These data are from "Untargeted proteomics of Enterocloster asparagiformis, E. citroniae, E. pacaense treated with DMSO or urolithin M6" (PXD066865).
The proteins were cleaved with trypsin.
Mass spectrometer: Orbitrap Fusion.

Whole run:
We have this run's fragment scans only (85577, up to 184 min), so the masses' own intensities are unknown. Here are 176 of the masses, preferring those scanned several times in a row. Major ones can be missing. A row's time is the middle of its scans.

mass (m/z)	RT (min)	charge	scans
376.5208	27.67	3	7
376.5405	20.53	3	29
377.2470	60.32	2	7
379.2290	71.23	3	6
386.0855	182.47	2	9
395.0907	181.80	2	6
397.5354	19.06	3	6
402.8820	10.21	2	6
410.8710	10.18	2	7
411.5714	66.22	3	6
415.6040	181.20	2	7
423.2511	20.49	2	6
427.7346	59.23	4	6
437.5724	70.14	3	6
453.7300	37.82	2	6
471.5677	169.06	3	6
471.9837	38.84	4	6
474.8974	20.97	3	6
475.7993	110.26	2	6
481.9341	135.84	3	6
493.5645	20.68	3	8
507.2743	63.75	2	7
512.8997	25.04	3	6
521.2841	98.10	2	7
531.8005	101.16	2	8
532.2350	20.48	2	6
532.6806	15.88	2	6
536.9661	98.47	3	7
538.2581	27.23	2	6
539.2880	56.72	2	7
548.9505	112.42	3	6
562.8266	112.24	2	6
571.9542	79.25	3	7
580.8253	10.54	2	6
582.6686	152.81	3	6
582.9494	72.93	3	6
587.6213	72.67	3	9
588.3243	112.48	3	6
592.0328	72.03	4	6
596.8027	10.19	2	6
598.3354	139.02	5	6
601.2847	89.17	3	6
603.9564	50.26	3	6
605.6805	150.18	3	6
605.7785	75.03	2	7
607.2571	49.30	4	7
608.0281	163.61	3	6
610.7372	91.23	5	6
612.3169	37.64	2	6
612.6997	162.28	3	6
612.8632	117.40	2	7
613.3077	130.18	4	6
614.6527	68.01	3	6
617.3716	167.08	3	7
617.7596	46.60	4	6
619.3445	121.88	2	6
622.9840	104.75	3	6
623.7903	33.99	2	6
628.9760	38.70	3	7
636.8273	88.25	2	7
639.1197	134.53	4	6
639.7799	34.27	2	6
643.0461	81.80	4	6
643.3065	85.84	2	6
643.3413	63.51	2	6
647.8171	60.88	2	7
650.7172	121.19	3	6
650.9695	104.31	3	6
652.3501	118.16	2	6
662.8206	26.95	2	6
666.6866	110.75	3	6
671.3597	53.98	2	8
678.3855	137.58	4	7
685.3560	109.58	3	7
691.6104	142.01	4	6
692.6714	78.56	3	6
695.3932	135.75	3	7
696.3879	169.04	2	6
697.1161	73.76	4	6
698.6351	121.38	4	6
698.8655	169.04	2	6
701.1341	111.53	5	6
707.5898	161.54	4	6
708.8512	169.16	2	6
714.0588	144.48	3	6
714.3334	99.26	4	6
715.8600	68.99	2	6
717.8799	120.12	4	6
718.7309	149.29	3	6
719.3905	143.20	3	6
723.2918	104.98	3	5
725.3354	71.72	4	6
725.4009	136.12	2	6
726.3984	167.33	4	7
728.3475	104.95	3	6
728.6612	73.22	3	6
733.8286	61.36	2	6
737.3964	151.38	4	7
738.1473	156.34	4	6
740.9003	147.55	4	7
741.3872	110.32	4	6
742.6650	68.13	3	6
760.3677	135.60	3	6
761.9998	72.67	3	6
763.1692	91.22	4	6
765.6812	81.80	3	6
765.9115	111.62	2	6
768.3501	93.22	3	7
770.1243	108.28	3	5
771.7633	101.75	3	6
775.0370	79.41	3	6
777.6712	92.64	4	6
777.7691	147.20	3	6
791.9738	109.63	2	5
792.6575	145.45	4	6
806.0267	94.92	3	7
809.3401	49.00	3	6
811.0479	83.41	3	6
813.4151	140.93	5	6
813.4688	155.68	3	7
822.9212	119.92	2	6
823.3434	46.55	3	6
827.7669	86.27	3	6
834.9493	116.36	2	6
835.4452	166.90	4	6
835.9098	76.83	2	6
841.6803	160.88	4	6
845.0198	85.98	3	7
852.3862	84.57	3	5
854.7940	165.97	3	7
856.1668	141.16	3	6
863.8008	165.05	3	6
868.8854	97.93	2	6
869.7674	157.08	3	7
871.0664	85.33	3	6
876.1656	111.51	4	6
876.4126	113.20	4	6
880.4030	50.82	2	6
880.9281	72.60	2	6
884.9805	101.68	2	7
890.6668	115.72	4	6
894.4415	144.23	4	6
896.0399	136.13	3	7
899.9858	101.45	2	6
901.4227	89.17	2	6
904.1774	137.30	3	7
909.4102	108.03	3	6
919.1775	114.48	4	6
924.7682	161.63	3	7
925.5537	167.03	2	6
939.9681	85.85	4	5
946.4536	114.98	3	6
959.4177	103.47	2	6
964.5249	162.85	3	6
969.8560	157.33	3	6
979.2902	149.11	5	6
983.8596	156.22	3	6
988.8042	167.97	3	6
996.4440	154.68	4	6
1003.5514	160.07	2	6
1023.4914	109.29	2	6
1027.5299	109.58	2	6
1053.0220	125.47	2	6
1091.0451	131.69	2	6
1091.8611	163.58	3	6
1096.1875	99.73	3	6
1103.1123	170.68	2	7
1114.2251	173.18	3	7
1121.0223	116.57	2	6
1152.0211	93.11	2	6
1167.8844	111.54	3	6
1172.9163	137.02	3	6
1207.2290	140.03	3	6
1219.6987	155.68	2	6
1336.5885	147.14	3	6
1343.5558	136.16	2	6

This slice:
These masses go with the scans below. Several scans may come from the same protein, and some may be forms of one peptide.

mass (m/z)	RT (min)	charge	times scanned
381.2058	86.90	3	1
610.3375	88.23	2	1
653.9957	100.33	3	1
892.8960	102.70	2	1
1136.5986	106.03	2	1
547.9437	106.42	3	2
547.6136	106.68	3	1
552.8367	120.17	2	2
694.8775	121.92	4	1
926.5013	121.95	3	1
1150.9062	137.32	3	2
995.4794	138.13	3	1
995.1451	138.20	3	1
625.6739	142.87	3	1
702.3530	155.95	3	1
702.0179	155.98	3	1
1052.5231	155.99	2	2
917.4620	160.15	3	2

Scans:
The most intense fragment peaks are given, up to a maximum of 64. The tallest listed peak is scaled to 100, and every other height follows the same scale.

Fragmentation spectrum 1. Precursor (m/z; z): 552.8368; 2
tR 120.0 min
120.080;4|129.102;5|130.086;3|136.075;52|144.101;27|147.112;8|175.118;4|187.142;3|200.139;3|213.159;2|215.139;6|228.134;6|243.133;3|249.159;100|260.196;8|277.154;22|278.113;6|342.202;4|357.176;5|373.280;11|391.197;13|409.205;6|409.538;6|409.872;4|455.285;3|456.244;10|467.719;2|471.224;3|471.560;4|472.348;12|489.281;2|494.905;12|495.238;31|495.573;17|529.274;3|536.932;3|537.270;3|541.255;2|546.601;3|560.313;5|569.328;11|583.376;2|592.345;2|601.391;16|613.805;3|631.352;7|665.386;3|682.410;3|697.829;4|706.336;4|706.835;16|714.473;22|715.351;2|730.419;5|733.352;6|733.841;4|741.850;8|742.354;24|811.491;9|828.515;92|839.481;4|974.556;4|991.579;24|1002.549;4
Ion assignments:
* 129.102 = y1-H2O
* 130.086 = y1-NH3
* 136.075 = imm. Y
* 147.112 = y1
* 200.139 = int(NL-CO)
* 213.159 = int(VL)
* 215.139 = int(LE-CO)
* 228.134 = int(NL)
* 243.133 = int(LE)
* 249.159 = a2
* 260.196 = y2
* 277.154 = b2
* 278.113 = int(YN)
* 342.202 = int(LEV)
* 357.176 = int(NLE)
* 373.280 = y3
* 391.197 = b3
* 455.285 = int(LEVL)
* 456.244 = int(NLEV)
* 472.348 = y4
* 583.376 = y5-H2O
* 601.391 = y5
* 714.473 = y6
* 811.491 = y7-NH3
* 828.515 = y7
* 974.556 = y8-NH3
* 991.579 = y8
First choice: LYNLEVLLK - very high, 99%

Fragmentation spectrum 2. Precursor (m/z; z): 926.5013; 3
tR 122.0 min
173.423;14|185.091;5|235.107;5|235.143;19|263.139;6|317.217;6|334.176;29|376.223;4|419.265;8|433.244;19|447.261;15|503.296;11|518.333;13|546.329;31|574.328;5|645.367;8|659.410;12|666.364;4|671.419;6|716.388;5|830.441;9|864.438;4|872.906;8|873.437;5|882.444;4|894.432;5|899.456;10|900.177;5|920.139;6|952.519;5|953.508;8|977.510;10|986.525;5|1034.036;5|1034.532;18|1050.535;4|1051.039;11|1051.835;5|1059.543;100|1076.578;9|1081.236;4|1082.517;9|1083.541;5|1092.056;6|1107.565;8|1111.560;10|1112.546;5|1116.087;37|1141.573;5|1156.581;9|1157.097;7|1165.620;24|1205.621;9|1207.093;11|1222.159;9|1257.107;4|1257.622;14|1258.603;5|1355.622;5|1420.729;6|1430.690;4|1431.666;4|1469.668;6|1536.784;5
Ion assignments:
* 334.176 = b3
* 376.223 = int(YLV)
* 419.265 = a4
* 433.244 = int(GYLV)
* 447.261 = b4
* 518.333 = a5
* 546.329 = b5
* 574.328 = y5
* 645.367 = y6
* 659.410 = b6
* 830.441 = y8
* 953.508 = y17++
* 977.510 = y9
* 1050.535 = y19-H2O++
* 1051.039 = y19-NH3++
* 1059.543 = y19++
* 1076.578 = y10
* 1107.565 = y20-NH3++
* 1116.087 = y20++
* 1157.097 = y21-NH3++
* 1165.620 = y21++
* 1205.621 = y11
* 1222.159 = y22++
First choice: IGYLVIPDELKDSKEVFNAATIANR at M+1 - very high, 99%

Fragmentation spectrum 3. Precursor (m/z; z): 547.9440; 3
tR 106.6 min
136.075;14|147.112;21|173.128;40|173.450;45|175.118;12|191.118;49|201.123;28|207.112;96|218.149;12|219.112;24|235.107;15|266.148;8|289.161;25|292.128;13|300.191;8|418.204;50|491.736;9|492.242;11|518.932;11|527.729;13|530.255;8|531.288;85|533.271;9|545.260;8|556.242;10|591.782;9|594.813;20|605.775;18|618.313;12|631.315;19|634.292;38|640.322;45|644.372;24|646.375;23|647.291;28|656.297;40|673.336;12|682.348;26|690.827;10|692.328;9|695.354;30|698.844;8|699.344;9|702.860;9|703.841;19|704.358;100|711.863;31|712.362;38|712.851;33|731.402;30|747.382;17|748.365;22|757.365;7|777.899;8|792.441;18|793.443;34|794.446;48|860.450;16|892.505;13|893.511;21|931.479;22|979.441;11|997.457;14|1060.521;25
Ion assignments:
* 175.118 = y1
* 191.118 = a2
* 219.112 = b2
* 266.148 = y4++
* 289.161 = y2
* 418.204 = y3
* 492.242 = int(SFKE)
* 531.288 = y4
* 594.813 = y10++
* 644.372 = y5
* 702.860 = y12-H2O++
* 711.863 = y12++
* 712.362 = y12++ isotope
* 731.402 = y6
* 747.382 = y13++
* 860.450 = y7
* 931.479 = y8
* 979.441 = b9-H2O
* 997.457 = b9
* 1060.521 = y9
First choice: FASFKEAESLLENR at M+1 - high, 90%

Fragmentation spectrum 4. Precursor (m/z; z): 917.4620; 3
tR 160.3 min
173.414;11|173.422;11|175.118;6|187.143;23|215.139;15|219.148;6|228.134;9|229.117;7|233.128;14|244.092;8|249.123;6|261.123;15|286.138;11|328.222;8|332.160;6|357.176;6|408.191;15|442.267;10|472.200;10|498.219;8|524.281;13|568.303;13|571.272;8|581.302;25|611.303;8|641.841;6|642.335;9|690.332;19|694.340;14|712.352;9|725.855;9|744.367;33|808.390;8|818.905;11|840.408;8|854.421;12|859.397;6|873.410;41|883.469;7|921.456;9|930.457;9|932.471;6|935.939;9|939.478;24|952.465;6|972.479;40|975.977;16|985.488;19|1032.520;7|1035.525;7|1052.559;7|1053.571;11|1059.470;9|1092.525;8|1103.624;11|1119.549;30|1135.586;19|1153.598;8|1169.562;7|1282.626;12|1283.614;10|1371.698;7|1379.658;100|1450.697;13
Ion assignments:
* 175.118 = y1
* 187.143 = a2
* 215.139 = b2
* 228.134 = int(LN)
* 229.117 = int(EV)
* 233.128 = int(PY-CO)
* 249.123 = int(TF)
* 261.123 = int(PY)
* 328.222 = b3
* 332.160 = int(APY)
* 408.191 = int(PYF)
* 442.267 = b4
* 498.219 = int(PGDEV)
* 524.281 = y4
* 581.302 = y5
* 611.303 = int(PGDEVI)
* 690.332 = y11++
* 694.340 = b7-NH3
* 725.855 = y12++
* 744.367 = y6
* 808.390 = y21+++
* 840.408 = b8
* 873.410 = y7
* 921.456 = b9-H2O
* 939.478 = b9
* 972.479 = y8
* 1035.525 = b10-NH3
* 1052.559 = b10
* 1119.549 = y9
* 1135.586 = b11-H2O
* 1153.598 = b11
* 1371.698 = b13
* 1379.658 = y11
* 1450.697 = y12
First choice: TILNPGDEVITFAPYFVEYGSYVR - very high, 99%

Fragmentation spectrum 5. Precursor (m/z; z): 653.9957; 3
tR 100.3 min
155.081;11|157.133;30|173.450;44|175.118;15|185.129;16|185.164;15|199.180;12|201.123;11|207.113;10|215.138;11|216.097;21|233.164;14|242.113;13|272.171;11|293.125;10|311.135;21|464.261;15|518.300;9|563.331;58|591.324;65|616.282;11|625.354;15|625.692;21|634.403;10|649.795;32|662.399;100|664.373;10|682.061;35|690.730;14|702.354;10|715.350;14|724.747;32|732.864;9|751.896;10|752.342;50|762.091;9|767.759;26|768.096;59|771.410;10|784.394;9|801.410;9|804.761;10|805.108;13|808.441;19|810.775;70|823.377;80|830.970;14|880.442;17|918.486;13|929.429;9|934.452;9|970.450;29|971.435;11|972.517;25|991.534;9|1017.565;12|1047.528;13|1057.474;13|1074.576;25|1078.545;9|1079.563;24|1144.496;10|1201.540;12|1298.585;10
Ion assignments:
* 175.118 = y1
* 242.113 = int(PGS)
* 464.261 = b4
* 563.331 = b5
* 591.324 = y5
* 634.403 = a6
* 649.795 = y12++
* 662.399 = b6
* 752.342 = y6
* 823.377 = y7
* 970.450 = y8
* 972.517 = b10-H2O
* 1057.474 = y9
* 1201.540 = y11
* 1298.585 = y12
First choice: HNVLVVPGSSFAC[+58.0055]PGYVR - high, 90%

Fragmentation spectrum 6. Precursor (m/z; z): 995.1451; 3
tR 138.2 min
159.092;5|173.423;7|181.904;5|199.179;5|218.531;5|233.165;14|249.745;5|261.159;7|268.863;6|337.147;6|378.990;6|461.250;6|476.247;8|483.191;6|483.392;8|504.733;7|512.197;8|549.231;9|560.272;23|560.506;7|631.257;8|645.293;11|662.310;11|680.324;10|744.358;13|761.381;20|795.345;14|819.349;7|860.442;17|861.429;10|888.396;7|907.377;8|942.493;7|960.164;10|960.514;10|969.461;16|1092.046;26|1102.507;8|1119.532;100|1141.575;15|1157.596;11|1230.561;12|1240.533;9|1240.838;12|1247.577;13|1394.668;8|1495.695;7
Ion assignments:
* 549.231 = b5
* 560.272 = y9++
* 645.293 = b6-NH3
* 662.310 = b6
* 680.324 = y5
* 744.358 = b7-NH3
* 761.381 = b7
* 795.345 = y6
* 860.442 = b8
* 942.493 = b9-NH3
* 1102.507 = y9-NH3
* 1119.532 = y9
* 1230.561 = y10-NH3
* 1247.577 = y10
* 1394.668 = y11
* 1495.695 = y12
First choice: NYDGVLVVVSPDTETFQPNLDEFEQK - high, 90%

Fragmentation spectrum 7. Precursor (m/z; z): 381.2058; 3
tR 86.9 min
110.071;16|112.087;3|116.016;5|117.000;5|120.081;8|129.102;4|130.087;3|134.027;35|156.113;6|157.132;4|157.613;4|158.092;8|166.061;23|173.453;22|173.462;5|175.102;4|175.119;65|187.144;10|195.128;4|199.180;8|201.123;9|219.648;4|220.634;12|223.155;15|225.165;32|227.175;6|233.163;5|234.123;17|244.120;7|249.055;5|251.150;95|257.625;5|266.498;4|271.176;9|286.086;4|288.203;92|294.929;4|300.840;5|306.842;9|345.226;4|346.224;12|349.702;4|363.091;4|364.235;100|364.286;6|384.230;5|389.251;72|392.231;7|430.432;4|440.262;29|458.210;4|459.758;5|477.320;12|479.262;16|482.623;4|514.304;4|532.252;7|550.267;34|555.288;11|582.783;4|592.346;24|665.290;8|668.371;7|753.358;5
Ion assignments:
* 110.071 = imm. H
* 112.087 = imm. R-NH3
* 158.092 = y1-NH3
* 175.119 = y1
* 195.128 = y3++
* 199.180 = int(LL-CO)
* 223.155 = a2
* 227.175 = int(LL)
* 251.150 = b2
* 271.176 = y2-NH3
* 288.203 = y2
* 346.224 = b3-H2O
* 364.235 = b3
* 389.251 = y3
* 477.320 = b4
* 479.262 = int(HLLD)
* 532.252 = y4-H2O
* 550.267 = y4
* 592.346 = b5
* 665.290 = y5
* 753.358 = b6
First choice: IHLLDC[+58.0055]TLR - high, 90%

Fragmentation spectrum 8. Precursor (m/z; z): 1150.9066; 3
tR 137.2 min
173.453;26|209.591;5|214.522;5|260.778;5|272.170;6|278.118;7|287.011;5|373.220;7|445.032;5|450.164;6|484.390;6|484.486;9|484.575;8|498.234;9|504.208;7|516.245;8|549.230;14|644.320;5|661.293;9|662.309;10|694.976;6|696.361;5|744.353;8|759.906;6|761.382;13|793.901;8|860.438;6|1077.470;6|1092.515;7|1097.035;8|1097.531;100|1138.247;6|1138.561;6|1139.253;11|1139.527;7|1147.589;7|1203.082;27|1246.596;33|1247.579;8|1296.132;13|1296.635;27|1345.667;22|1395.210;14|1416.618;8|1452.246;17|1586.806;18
Compared with scan 6, this peptide measures about 467.28 Da heavier. Recurring here: scan 6's b5, b6, b7 and b8. Shifted by that mass, divided by the ion's charge: scan 6's y5 to 1147.589 (y9 here), y9 to 1586.806 (y13 here), y9++ to 793.901 (y13++ here).
Ion assignments:
* 272.170 = y2
* 278.118 = b2
* 373.220 = y3
* 450.164 = b4
* 549.230 = b5
* 662.309 = b6
* 744.353 = b7-NH3
* 761.382 = b7
* 793.901 = y13++
* 860.438 = b8
* 1097.035 = y18++
* 1147.589 = y9
* 1203.082 = y20++
* 1246.596 = y21++
* 1296.132 = y22++
* 1296.635 = y22++ isotope
* 1345.667 = y23++
* 1395.210 = y24++
* 1586.806 = y13
First choice: NYDGVLVVVSPDTETFQPNLDEFEQKITPR - high, 90%

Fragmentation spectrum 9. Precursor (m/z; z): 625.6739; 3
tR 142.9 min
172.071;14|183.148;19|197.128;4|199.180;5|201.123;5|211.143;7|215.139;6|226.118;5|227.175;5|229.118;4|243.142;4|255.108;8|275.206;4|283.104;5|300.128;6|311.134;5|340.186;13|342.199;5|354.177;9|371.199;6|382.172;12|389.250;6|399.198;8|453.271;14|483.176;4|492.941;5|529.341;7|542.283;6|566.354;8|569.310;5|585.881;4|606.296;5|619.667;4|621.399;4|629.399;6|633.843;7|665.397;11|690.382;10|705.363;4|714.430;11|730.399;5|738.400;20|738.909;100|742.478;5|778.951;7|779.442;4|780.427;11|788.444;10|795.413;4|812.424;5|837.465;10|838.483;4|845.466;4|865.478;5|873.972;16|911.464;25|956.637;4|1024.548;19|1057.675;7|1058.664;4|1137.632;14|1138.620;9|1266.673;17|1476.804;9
Ion assignments:
* 172.071 = int(GN)
* 183.148 = int(PI-CO)
* 197.128 = int(VP)
* 199.180 = int(LL-CO)
* 211.143 = int(PI)
* 227.175 = int(LL)
* 275.206 = y2
* 283.104 = b4-NH3
* 300.128 = b4
* 340.186 = int(PIE)
* 382.172 = b5-NH3
* 389.250 = y3
* 399.198 = b5
* 453.271 = int(PIEL)
* 566.354 = int(PIELL)
* 619.667 = parent-H2O+++
* 633.843 = y10++
* 665.397 = y5
* 690.382 = y11++
* 730.399 = y12-NH3++
* 738.909 = y12++
* 779.442 = y13-H2O++
* 780.427 = y6
* 788.444 = y13++
* 845.466 = y14++
* 873.972 = y15++
* 911.464 = y7
* 1024.548 = y8
* 1137.632 = y9
* 1266.673 = y10
* 1476.804 = y12
First choice: GAGNVPIELLMDYLNKK - very high, 99%

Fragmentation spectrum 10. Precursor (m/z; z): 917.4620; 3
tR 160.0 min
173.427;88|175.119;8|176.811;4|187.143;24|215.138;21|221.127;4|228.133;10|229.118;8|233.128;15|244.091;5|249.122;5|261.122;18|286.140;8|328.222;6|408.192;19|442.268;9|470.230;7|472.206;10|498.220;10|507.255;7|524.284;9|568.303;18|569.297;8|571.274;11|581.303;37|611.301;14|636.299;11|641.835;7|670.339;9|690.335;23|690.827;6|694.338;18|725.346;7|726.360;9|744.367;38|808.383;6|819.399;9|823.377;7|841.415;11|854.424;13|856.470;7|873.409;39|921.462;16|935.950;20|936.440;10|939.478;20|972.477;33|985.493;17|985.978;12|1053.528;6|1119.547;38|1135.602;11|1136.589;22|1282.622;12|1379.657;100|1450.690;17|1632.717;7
The same precursor as scan 4 and at about the same time. Recurring here: that scan's y5, y6, y7, y8, y9, y11, y11++ and y12.
Ion assignments:
* 175.119 = y1
* 187.143 = a2
* 215.138 = b2
* 221.127 = int(TF-CO)
* 228.133 = int(LN)
* 229.118 = int(EV)
* 233.128 = int(PY-CO)
* 249.122 = int(TF)
* 261.122 = int(PY)
* 328.222 = b3
* 408.192 = int(PYF)
* 442.268 = b4
* 498.220 = int(PGDEV)
* 507.255 = y4-NH3
* 524.284 = y4
* 581.303 = y5
* 611.301 = int(PGDEVI)
* 636.299 = int(PYFVE)
* 690.335 = y11++
* 694.338 = b7-NH3
* 726.360 = y6-H2O
* 744.367 = y6
* 823.377 = b8-NH3
* 873.409 = y7
* 921.462 = b9-H2O
* 939.478 = b9
* 972.477 = y8
* 1119.547 = y9
* 1135.602 = b11-H2O
* 1136.589 = b11-NH3
* 1379.657 = y11
* 1450.690 = y12
First choice: TILNPGDEVITFAPYFVEYGSYVR - very high, 99%

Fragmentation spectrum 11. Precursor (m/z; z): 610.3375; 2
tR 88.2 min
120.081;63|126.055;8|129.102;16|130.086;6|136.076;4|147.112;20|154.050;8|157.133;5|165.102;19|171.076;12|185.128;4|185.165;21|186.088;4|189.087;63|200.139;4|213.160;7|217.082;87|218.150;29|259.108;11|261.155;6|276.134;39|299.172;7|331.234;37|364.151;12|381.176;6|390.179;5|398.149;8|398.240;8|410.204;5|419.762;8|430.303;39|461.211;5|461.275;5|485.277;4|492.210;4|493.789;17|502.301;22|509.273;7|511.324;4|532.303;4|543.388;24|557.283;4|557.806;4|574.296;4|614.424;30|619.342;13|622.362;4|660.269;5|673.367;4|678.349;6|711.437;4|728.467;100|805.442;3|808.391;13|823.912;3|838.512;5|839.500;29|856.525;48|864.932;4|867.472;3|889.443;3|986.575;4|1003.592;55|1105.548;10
Ion assignments:
* 120.081 = imm. F
* 129.102 = y1-H2O
* 130.086 = y1-NH3
* 147.112 = y1
* 157.133 = int(AI-CO)
* 185.128 = int(AI)
* 185.165 = int(IV-CO)
* 186.088 = int(NA)
* 189.087 = a2
* 200.139 = y2-H2O
* 213.160 = int(IV)
* 217.082 = b2
* 218.150 = y2
* 276.134 = int(FQ)
* 299.172 = int(NAI)
* 331.234 = y3
* 364.151 = b3
* 390.179 = int(FQN)
* 398.240 = int(NAIV)
* 430.303 = y4
* 461.211 = int(FQNA)
* 492.210 = b4
* 493.789 = y9-NH3++
* 502.301 = y9++
* 543.388 = y5
* 614.424 = y6
* 660.269 = b6-NH3
* 711.437 = y7-NH3
* 728.467 = y7
* 839.500 = y8-NH3
* 856.525 = y8
* 889.443 = b8
* 986.575 = y9-NH3
* 1003.592 = y9
First choice: SEFQNAIVLAK - very high, 99%

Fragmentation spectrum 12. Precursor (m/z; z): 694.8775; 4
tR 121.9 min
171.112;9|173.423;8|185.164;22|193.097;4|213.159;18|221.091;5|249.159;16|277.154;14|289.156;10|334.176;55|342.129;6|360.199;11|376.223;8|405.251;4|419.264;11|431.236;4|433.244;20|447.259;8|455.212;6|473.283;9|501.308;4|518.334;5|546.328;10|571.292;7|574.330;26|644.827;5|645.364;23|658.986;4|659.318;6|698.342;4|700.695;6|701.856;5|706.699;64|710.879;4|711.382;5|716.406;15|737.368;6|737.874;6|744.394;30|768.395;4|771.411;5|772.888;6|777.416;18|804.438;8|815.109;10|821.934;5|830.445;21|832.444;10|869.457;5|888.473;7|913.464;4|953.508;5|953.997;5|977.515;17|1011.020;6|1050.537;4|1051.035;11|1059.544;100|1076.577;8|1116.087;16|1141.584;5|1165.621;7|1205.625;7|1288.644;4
Ion assignments:
* 171.112 = b2
* 185.164 = int(LV-CO)
* 193.097 = int(GY-CO)
* 213.159 = int(LV)
* 221.091 = int(GY)
* 249.159 = int(YL-CO)
* 277.154 = int(YL)
* 334.176 = b3
* 342.129 = int(PDE)
* 360.199 = y3
* 376.223 = int(YLV)
* 419.264 = a4
* 433.244 = int(GYLV)
* 447.259 = b4
* 455.212 = int(IPDE)
* 473.283 = y4
* 518.334 = a5
* 546.328 = b5
* 574.330 = y5
* 645.364 = y6
* 706.699 = y19+++
* 710.879 = y13++
* 711.382 = b19+++
* 716.406 = y7
* 744.394 = y20+++
* 768.395 = y14++
* 777.416 = y21+++
* 815.109 = y22+++
* 830.445 = y8
* 832.444 = y15++
* 869.457 = y23+++
* 888.473 = y24+++
* 953.508 = y17++
* 977.515 = y9
* 1011.020 = y18++
* 1050.537 = y19-H2O++
* 1051.035 = y19-NH3++
* 1059.544 = y19++
* 1076.577 = y10
* 1116.087 = y20++
* 1165.621 = y21++
* 1205.625 = y11
First choice: IGYLVIPDELKDSKEVFNAATIANR - very high, 99%

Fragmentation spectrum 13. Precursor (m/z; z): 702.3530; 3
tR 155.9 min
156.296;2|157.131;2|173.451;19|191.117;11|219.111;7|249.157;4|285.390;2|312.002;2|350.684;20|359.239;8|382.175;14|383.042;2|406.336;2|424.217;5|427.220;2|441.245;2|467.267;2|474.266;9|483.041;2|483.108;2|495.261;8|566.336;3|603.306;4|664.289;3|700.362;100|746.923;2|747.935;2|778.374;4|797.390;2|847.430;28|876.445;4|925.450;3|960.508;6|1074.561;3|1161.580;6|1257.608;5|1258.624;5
Ion assignments:
* 191.117 = a2
* 219.111 = b2
* 350.684 = y6++
* 359.239 = y3
* 382.175 = b3
* 424.217 = y7++
* 467.267 = a4
* 474.266 = y4
* 495.261 = b4
* 603.306 = y5
* 700.362 = y6
* 778.374 = b7-H2O
* 847.430 = y7
* 925.450 = b8-H2O
* 960.508 = y8
* 1074.561 = y9
* 1161.580 = y10
* 1257.608 = b11
First choice: AFYIVDSFSNLFPEDIAR at M+1 - very high, 99%

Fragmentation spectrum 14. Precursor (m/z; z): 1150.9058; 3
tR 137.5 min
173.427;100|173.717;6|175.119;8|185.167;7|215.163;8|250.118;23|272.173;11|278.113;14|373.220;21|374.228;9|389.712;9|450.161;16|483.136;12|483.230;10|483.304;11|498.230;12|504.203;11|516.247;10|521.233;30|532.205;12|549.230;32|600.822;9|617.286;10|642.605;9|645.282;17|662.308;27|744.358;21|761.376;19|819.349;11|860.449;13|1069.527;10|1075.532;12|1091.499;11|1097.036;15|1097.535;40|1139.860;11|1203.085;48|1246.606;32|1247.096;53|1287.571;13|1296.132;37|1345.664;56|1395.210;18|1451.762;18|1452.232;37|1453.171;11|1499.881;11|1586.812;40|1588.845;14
The same precursor as scan 8 and at about the same time. The peaks in common include that scan's y3, y13, y18++, y20++, y21++, y22++, y23++ and y24++.
Ion assignments:
* 175.119 = y1
* 250.118 = a2
* 272.173 = y2
* 278.113 = b2
* 373.220 = y3
* 450.161 = b4
* 521.233 = a5
* 532.205 = b5-NH3
* 549.230 = b5
* 645.282 = b6-NH3
* 662.308 = b6
* 744.358 = b7-NH3
* 761.376 = b7
* 860.449 = b8
* 1097.036 = y18++
* 1203.085 = y20++
* 1246.606 = y21++
* 1296.132 = y22++
* 1345.664 = y23++
* 1395.210 = y24++
* 1451.762 = y25++
* 1586.812 = y13
First choice: NYDGVLVVVSPDTETFQPNLDEFEQKITPR - high, 90%

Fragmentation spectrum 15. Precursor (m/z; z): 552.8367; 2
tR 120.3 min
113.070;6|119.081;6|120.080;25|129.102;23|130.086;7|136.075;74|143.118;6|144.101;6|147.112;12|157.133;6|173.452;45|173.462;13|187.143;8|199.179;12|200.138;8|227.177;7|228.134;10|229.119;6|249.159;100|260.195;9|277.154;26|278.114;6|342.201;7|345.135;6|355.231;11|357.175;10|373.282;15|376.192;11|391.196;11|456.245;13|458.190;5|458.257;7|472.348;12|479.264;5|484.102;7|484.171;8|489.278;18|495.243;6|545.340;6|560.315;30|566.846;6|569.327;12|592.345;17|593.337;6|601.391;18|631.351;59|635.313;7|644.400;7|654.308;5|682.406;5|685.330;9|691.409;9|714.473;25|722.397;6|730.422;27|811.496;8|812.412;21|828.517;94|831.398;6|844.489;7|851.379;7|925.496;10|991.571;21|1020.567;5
Same precursor as scan 1 and at about the same time. Shared peaks include scan 1's y1, y2, y3, y4, y5, y6, y7 and y8.
Ion assignments:
* 129.102 = y1-H2O
* 130.086 = y1-NH3
* 136.075 = imm. Y
* 147.112 = y1
* 199.179 = int(LL-CO)
* 200.138 = int(NL-CO)
* 227.177 = int(LL)
* 228.134 = int(NL)
* 229.119 = int(EV)
* 249.159 = a2
* 260.195 = y2
* 277.154 = b2
* 278.114 = int(YN)
* 342.201 = int(LEV)
* 357.175 = int(NLE)
* 373.282 = y3
* 391.196 = b3
* 456.245 = int(NLEV)
* 472.348 = y4
* 601.391 = y5
* 714.473 = y6
* 811.496 = y7-NH3
* 828.517 = y7
* 991.571 = y8
First choice: LYNLEVLLK - very high, 99%

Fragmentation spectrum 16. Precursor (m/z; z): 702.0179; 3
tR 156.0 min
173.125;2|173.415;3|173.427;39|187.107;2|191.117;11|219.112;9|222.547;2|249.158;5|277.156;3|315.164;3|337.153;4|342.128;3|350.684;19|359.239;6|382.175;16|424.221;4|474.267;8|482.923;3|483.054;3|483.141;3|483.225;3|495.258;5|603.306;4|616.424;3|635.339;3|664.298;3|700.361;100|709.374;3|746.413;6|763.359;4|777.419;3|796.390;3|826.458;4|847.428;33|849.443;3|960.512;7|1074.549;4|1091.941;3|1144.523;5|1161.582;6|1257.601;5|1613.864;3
Ion assignments:
* 191.117 = a2
* 219.112 = b2
* 249.158 = int(YI-CO)
* 277.156 = int(YI)
* 315.164 = int(SNL)
* 342.128 = int(PED)
* 350.684 = y6++
* 359.239 = y3
* 382.175 = b3
* 424.221 = y7++
* 474.267 = y4
* 495.258 = b4
* 603.306 = y5
* 700.361 = y6
* 796.390 = b7
* 847.428 = y7
* 960.512 = y8
* 1074.549 = y9
* 1144.523 = b10
* 1161.582 = y10
* 1257.601 = b11
First choice: AFYIVDSFSNLFPEDIAR - very high, 99%

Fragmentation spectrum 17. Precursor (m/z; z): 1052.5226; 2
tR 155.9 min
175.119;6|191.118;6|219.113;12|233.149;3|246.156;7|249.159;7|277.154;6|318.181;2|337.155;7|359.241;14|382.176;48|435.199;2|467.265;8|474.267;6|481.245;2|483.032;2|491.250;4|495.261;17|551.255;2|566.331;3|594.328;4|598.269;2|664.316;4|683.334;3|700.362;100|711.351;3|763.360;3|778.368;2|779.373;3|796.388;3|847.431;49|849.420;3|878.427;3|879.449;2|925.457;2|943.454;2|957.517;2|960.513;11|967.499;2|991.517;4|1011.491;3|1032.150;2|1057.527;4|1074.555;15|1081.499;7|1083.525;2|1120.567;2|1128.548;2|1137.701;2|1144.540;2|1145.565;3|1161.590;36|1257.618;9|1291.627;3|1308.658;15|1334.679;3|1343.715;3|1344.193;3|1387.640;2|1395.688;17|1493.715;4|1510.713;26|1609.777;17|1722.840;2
The same neutral mass as scan 16, at another charge and at about the same time. Recurring here: scan 16's b11, y3, y4, y6, y7, y8, y9 and y10.
Ion assignments:
* 175.119 = y1
* 191.118 = a2
* 219.113 = b2
* 246.156 = y2
* 249.159 = int(YI-CO)
* 277.154 = int(YI)
* 359.241 = y3
* 382.176 = b3
* 467.265 = a4
* 474.267 = y4
* 491.250 = int(YIVD)
* 495.261 = b4
* 566.331 = a5
* 594.328 = b5
* 683.334 = y6-NH3
* 700.362 = y6
* 796.388 = b7
* 847.431 = y7
* 943.454 = b8
* 960.513 = y8
* 1057.527 = y9-NH3
* 1074.555 = y9
* 1144.540 = b10
* 1161.590 = y10
* 1257.618 = b11
* 1291.627 = y11-NH3
* 1308.658 = y11
* 1395.688 = y12
* 1510.713 = y13
* 1609.777 = y14
First choice: AFYIVDSFSNLFPEDIAR - very high, 99%

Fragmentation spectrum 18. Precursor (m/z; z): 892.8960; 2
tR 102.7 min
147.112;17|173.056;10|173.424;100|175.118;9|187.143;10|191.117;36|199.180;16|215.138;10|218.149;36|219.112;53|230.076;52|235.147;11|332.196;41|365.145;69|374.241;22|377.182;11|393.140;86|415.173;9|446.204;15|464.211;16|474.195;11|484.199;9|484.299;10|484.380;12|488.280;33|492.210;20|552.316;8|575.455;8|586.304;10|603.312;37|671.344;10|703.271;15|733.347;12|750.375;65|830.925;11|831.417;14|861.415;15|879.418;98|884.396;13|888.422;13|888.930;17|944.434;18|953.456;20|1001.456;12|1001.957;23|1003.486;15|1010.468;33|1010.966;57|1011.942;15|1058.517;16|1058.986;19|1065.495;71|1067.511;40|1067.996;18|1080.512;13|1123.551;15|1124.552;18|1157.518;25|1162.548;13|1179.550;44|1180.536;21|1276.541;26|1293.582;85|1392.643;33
Ion assignments:
* 147.112 = y1
* 173.056 = b2
* 218.149 = y2
* 230.076 = b3
* 365.145 = a4
* 374.241 = y4
* 377.182 = int(YVN)
* 393.140 = b4
* 415.173 = int(NNW)
* 464.211 = a5
* 474.195 = b5-H2O
* 488.280 = y5
* 492.210 = b5
* 603.312 = y6
* 703.271 = b7-NH3
* 733.347 = y7-NH3
* 750.375 = y7
* 861.415 = y8-H2O
* 879.418 = y8
* 1065.495 = y9
* 1179.550 = y10
* 1276.541 = y11-NH3
* 1293.582 = y11
* 1392.643 = y12
First choice: DGGYVNNWEFDNGVAK - very high, 99%

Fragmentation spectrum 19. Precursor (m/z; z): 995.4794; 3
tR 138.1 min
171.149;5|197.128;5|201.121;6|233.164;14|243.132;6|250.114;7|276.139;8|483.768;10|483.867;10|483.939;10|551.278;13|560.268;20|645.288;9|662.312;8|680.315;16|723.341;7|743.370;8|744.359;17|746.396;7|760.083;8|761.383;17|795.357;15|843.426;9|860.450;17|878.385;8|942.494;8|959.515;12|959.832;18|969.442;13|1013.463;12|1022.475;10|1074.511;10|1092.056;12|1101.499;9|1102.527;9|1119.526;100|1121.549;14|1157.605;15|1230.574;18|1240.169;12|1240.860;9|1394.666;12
Ion assignments:
* 250.114 = a2
* 551.278 = y4
* 560.268 = y9++
* 645.288 = b6-NH3
* 662.312 = b6
* 680.315 = y5
* 743.370 = b7-H2O
* 744.359 = b7-NH3
* 761.383 = b7
* 795.357 = y6
* 843.426 = b8-NH3
* 860.450 = b8
* 942.494 = b9-NH3
* 959.515 = b9
* 969.442 = y16++
* 1022.475 = y8
* 1119.526 = y9
* 1230.574 = y10-NH3
* 1394.666 = y11
First choice: NYDGVLVVVSPDTETFQPNLDEFEQK at M+1 - high, 90%

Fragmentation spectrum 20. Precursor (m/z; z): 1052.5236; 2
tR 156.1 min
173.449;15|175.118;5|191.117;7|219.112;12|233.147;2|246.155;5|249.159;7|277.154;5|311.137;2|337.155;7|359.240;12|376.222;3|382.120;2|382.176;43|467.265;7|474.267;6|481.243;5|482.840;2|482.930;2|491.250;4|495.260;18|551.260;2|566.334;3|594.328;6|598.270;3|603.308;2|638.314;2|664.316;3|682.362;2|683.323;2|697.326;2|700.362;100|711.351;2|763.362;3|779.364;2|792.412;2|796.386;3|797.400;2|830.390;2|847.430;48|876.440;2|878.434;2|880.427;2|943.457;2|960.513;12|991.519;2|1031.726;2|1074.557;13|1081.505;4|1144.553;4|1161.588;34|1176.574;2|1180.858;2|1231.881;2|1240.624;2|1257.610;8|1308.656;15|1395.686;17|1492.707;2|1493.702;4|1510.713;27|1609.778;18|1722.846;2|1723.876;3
Same neutral mass as scan 16, at another charge and at about the same time. Shared peaks include scan 16's y3, y4, y5, y6, y7, y8, y9 and y10.
Ion assignments:
* 175.118 = y1
* 191.117 = a2
* 219.112 = b2
* 246.155 = y2
* 249.159 = int(YI-CO)
* 277.154 = int(YI)
* 311.137 = int(FY)
* 359.240 = y3
* 376.222 = int(YIV)
* 382.176 = b3
* 467.265 = a4
* 474.267 = y4
* 491.250 = int(YIVD)
* 495.260 = b4
* 566.334 = a5
* 594.328 = b5
* 603.308 = y5
* 700.362 = y6
* 796.386 = b7
* 847.430 = y7
* 943.457 = b8
* 960.513 = y8
* 1074.557 = y9
* 1161.588 = y10
* 1257.610 = b11
* 1308.656 = y11
* 1395.686 = y12
* 1492.707 = y13-H2O
* 1493.702 = y13-H2O isotope
* 1510.713 = y13
* 1609.778 = y14
First choice: AFYIVDSFSNLFPEDIAR - very high, 99%

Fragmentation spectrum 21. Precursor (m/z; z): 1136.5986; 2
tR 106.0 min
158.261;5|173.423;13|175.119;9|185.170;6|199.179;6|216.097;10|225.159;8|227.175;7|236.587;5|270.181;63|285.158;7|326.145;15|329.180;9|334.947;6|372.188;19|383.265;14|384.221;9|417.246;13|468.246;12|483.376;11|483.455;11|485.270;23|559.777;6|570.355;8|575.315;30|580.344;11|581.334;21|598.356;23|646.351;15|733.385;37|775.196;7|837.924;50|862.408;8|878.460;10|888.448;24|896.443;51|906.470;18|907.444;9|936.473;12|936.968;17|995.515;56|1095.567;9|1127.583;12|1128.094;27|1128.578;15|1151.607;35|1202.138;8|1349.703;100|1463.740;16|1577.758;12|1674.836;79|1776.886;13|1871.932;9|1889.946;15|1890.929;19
Ion assignments:
* 175.119 = y1
* 199.179 = int(II-CO)
* 216.097 = int(NT)
* 227.175 = int(II)
* 270.181 = b3
* 326.145 = int(PNN)
* 329.180 = int(INT)
* 383.265 = b4
* 417.246 = y3
* 575.315 = y5
* 580.344 = b6-H2O
* 581.334 = b6-NH3
* 598.356 = b6
* 646.351 = y6
* 733.385 = y7
* 837.924 = y16++
* 888.448 = y17++
* 896.443 = y8
* 906.470 = b9-NH3
* 936.473 = y18-H2O++
* 936.968 = y18-H2O++ isotope
* 995.515 = y9
* 1127.583 = parent-H2O++
* 1128.094 = parent-NH3++
* 1151.607 = y11
* 1349.703 = y13
* 1463.740 = y14
* 1674.836 = y16
* 1871.932 = y18-H2O
* 1889.946 = y18
First choice: GVIINTPNNPTGVVYSAGTLER - very high, 99%

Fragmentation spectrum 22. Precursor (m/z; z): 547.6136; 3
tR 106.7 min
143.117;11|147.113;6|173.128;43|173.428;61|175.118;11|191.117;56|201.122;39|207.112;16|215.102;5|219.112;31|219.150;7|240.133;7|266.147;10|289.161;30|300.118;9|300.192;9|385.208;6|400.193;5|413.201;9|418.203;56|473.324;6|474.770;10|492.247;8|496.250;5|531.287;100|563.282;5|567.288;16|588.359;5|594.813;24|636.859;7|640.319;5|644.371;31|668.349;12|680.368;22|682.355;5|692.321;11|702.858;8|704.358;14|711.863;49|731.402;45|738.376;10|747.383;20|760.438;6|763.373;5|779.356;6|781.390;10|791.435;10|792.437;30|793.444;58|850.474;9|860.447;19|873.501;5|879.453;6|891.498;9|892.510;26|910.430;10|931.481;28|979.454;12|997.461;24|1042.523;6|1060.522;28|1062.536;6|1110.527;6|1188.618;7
Ion assignments:
* 173.128 = int(SL-CO)
* 175.118 = y1
* 191.117 = a2
* 201.122 = int(SL)
* 219.112 = b2
* 266.147 = y4++
* 289.161 = y2
* 400.193 = y3-H2O
* 418.203 = y3
* 492.247 = int(SFKE)
* 531.287 = y4
* 594.813 = y10++
* 644.371 = y5
* 668.349 = y11++
* 702.858 = y12-H2O++
* 711.863 = y12++
* 731.402 = y6
* 738.376 = y13-H2O++
* 747.383 = y13++
* 763.373 = b7-H2O
* 781.390 = b7
* 860.447 = y7
* 910.430 = b8
* 931.481 = y8
* 979.454 = b9-H2O
* 997.461 = b9
* 1042.523 = y9-H2O
* 1060.522 = y9
* 1188.618 = y10
First choice: FASFKEAESLLENR - very high, 99%

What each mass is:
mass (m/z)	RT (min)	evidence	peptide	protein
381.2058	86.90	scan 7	IHLLDC[+58.0055]TLR	HMGL-like protein (C0CVP8)
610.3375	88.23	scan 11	SEFQNAIVLAK	HMGL-like protein (C0CVP8)
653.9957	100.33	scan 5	HNVLVVPGSSFAC[+58.0055]PGYVR	Aminotransferase (C0D1R8)
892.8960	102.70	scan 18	DGGYVNNWEFDNGVAK	HMGL-like protein (C0CVP8)
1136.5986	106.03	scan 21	GVIINTPNNPTGVVYSAGTLER	Aminotransferase (C0D1R8)
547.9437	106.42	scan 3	FASFKEAESLLENR at M+1	HMGL-like protein (C0CVP8)
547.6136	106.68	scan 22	FASFKEAESLLENR	HMGL-like protein (C0CVP8)
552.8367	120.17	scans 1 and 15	LYNLEVLLK	HMGL-like protein (C0CVP8)
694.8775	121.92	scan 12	IGYLVIPDELKDSKEVFNAATIANR	Aminotransferase (C0D1R8)
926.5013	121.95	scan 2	IGYLVIPDELKDSKEVFNAATIANR at M+1	Aminotransferase (C0D1R8)
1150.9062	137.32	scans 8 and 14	NYDGVLVVVSPDTETFQPNLDEFEQKITPR	Aminotransferase (C0D1R8)
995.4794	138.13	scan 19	NYDGVLVVVSPDTETFQPNLDEFEQK at M+1	Aminotransferase (C0D1R8)
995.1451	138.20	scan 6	NYDGVLVVVSPDTETFQPNLDEFEQK	Aminotransferase (C0D1R8)
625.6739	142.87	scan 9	GAGNVPIELLMDYLNKK	HMGL-like protein (C0CVP8)
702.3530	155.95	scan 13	AFYIVDSFSNLFPEDIAR at M+1	HMGL-like protein (C0CVP8)
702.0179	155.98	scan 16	AFYIVDSFSNLFPEDIAR	HMGL-like protein (C0CVP8)
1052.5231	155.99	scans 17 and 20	AFYIVDSFSNLFPEDIAR	HMGL-like protein (C0CVP8)
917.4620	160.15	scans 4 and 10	TILNPGDEVITFAPYFVEYGSYVR	Aminotransferase (C0D1R8)

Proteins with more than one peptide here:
- Scans 1, 3, 7, 9, 11, 13, 15, 16, 17, 18, 20 and 22: 7 peptides of HMGL-like protein (CLOSTASPAR_01051, C0CVP8, [Clostridium] asparagiforme). These scans cover residues 4-28, 59-72, 110-120, 158-175, 229-245 and 248-256 of its 336 residues.
- Scans 2, 4, 5, 6, 8, 10, 12, 14, 19 and 21: 6 peptides of Aminotransferase (CLOSTASPAR_03207, C0D1R8, [Clostridium] asparagiforme). These scans cover residues 116-169, 172-193, 254-278 and 352-369 of its 395 residues.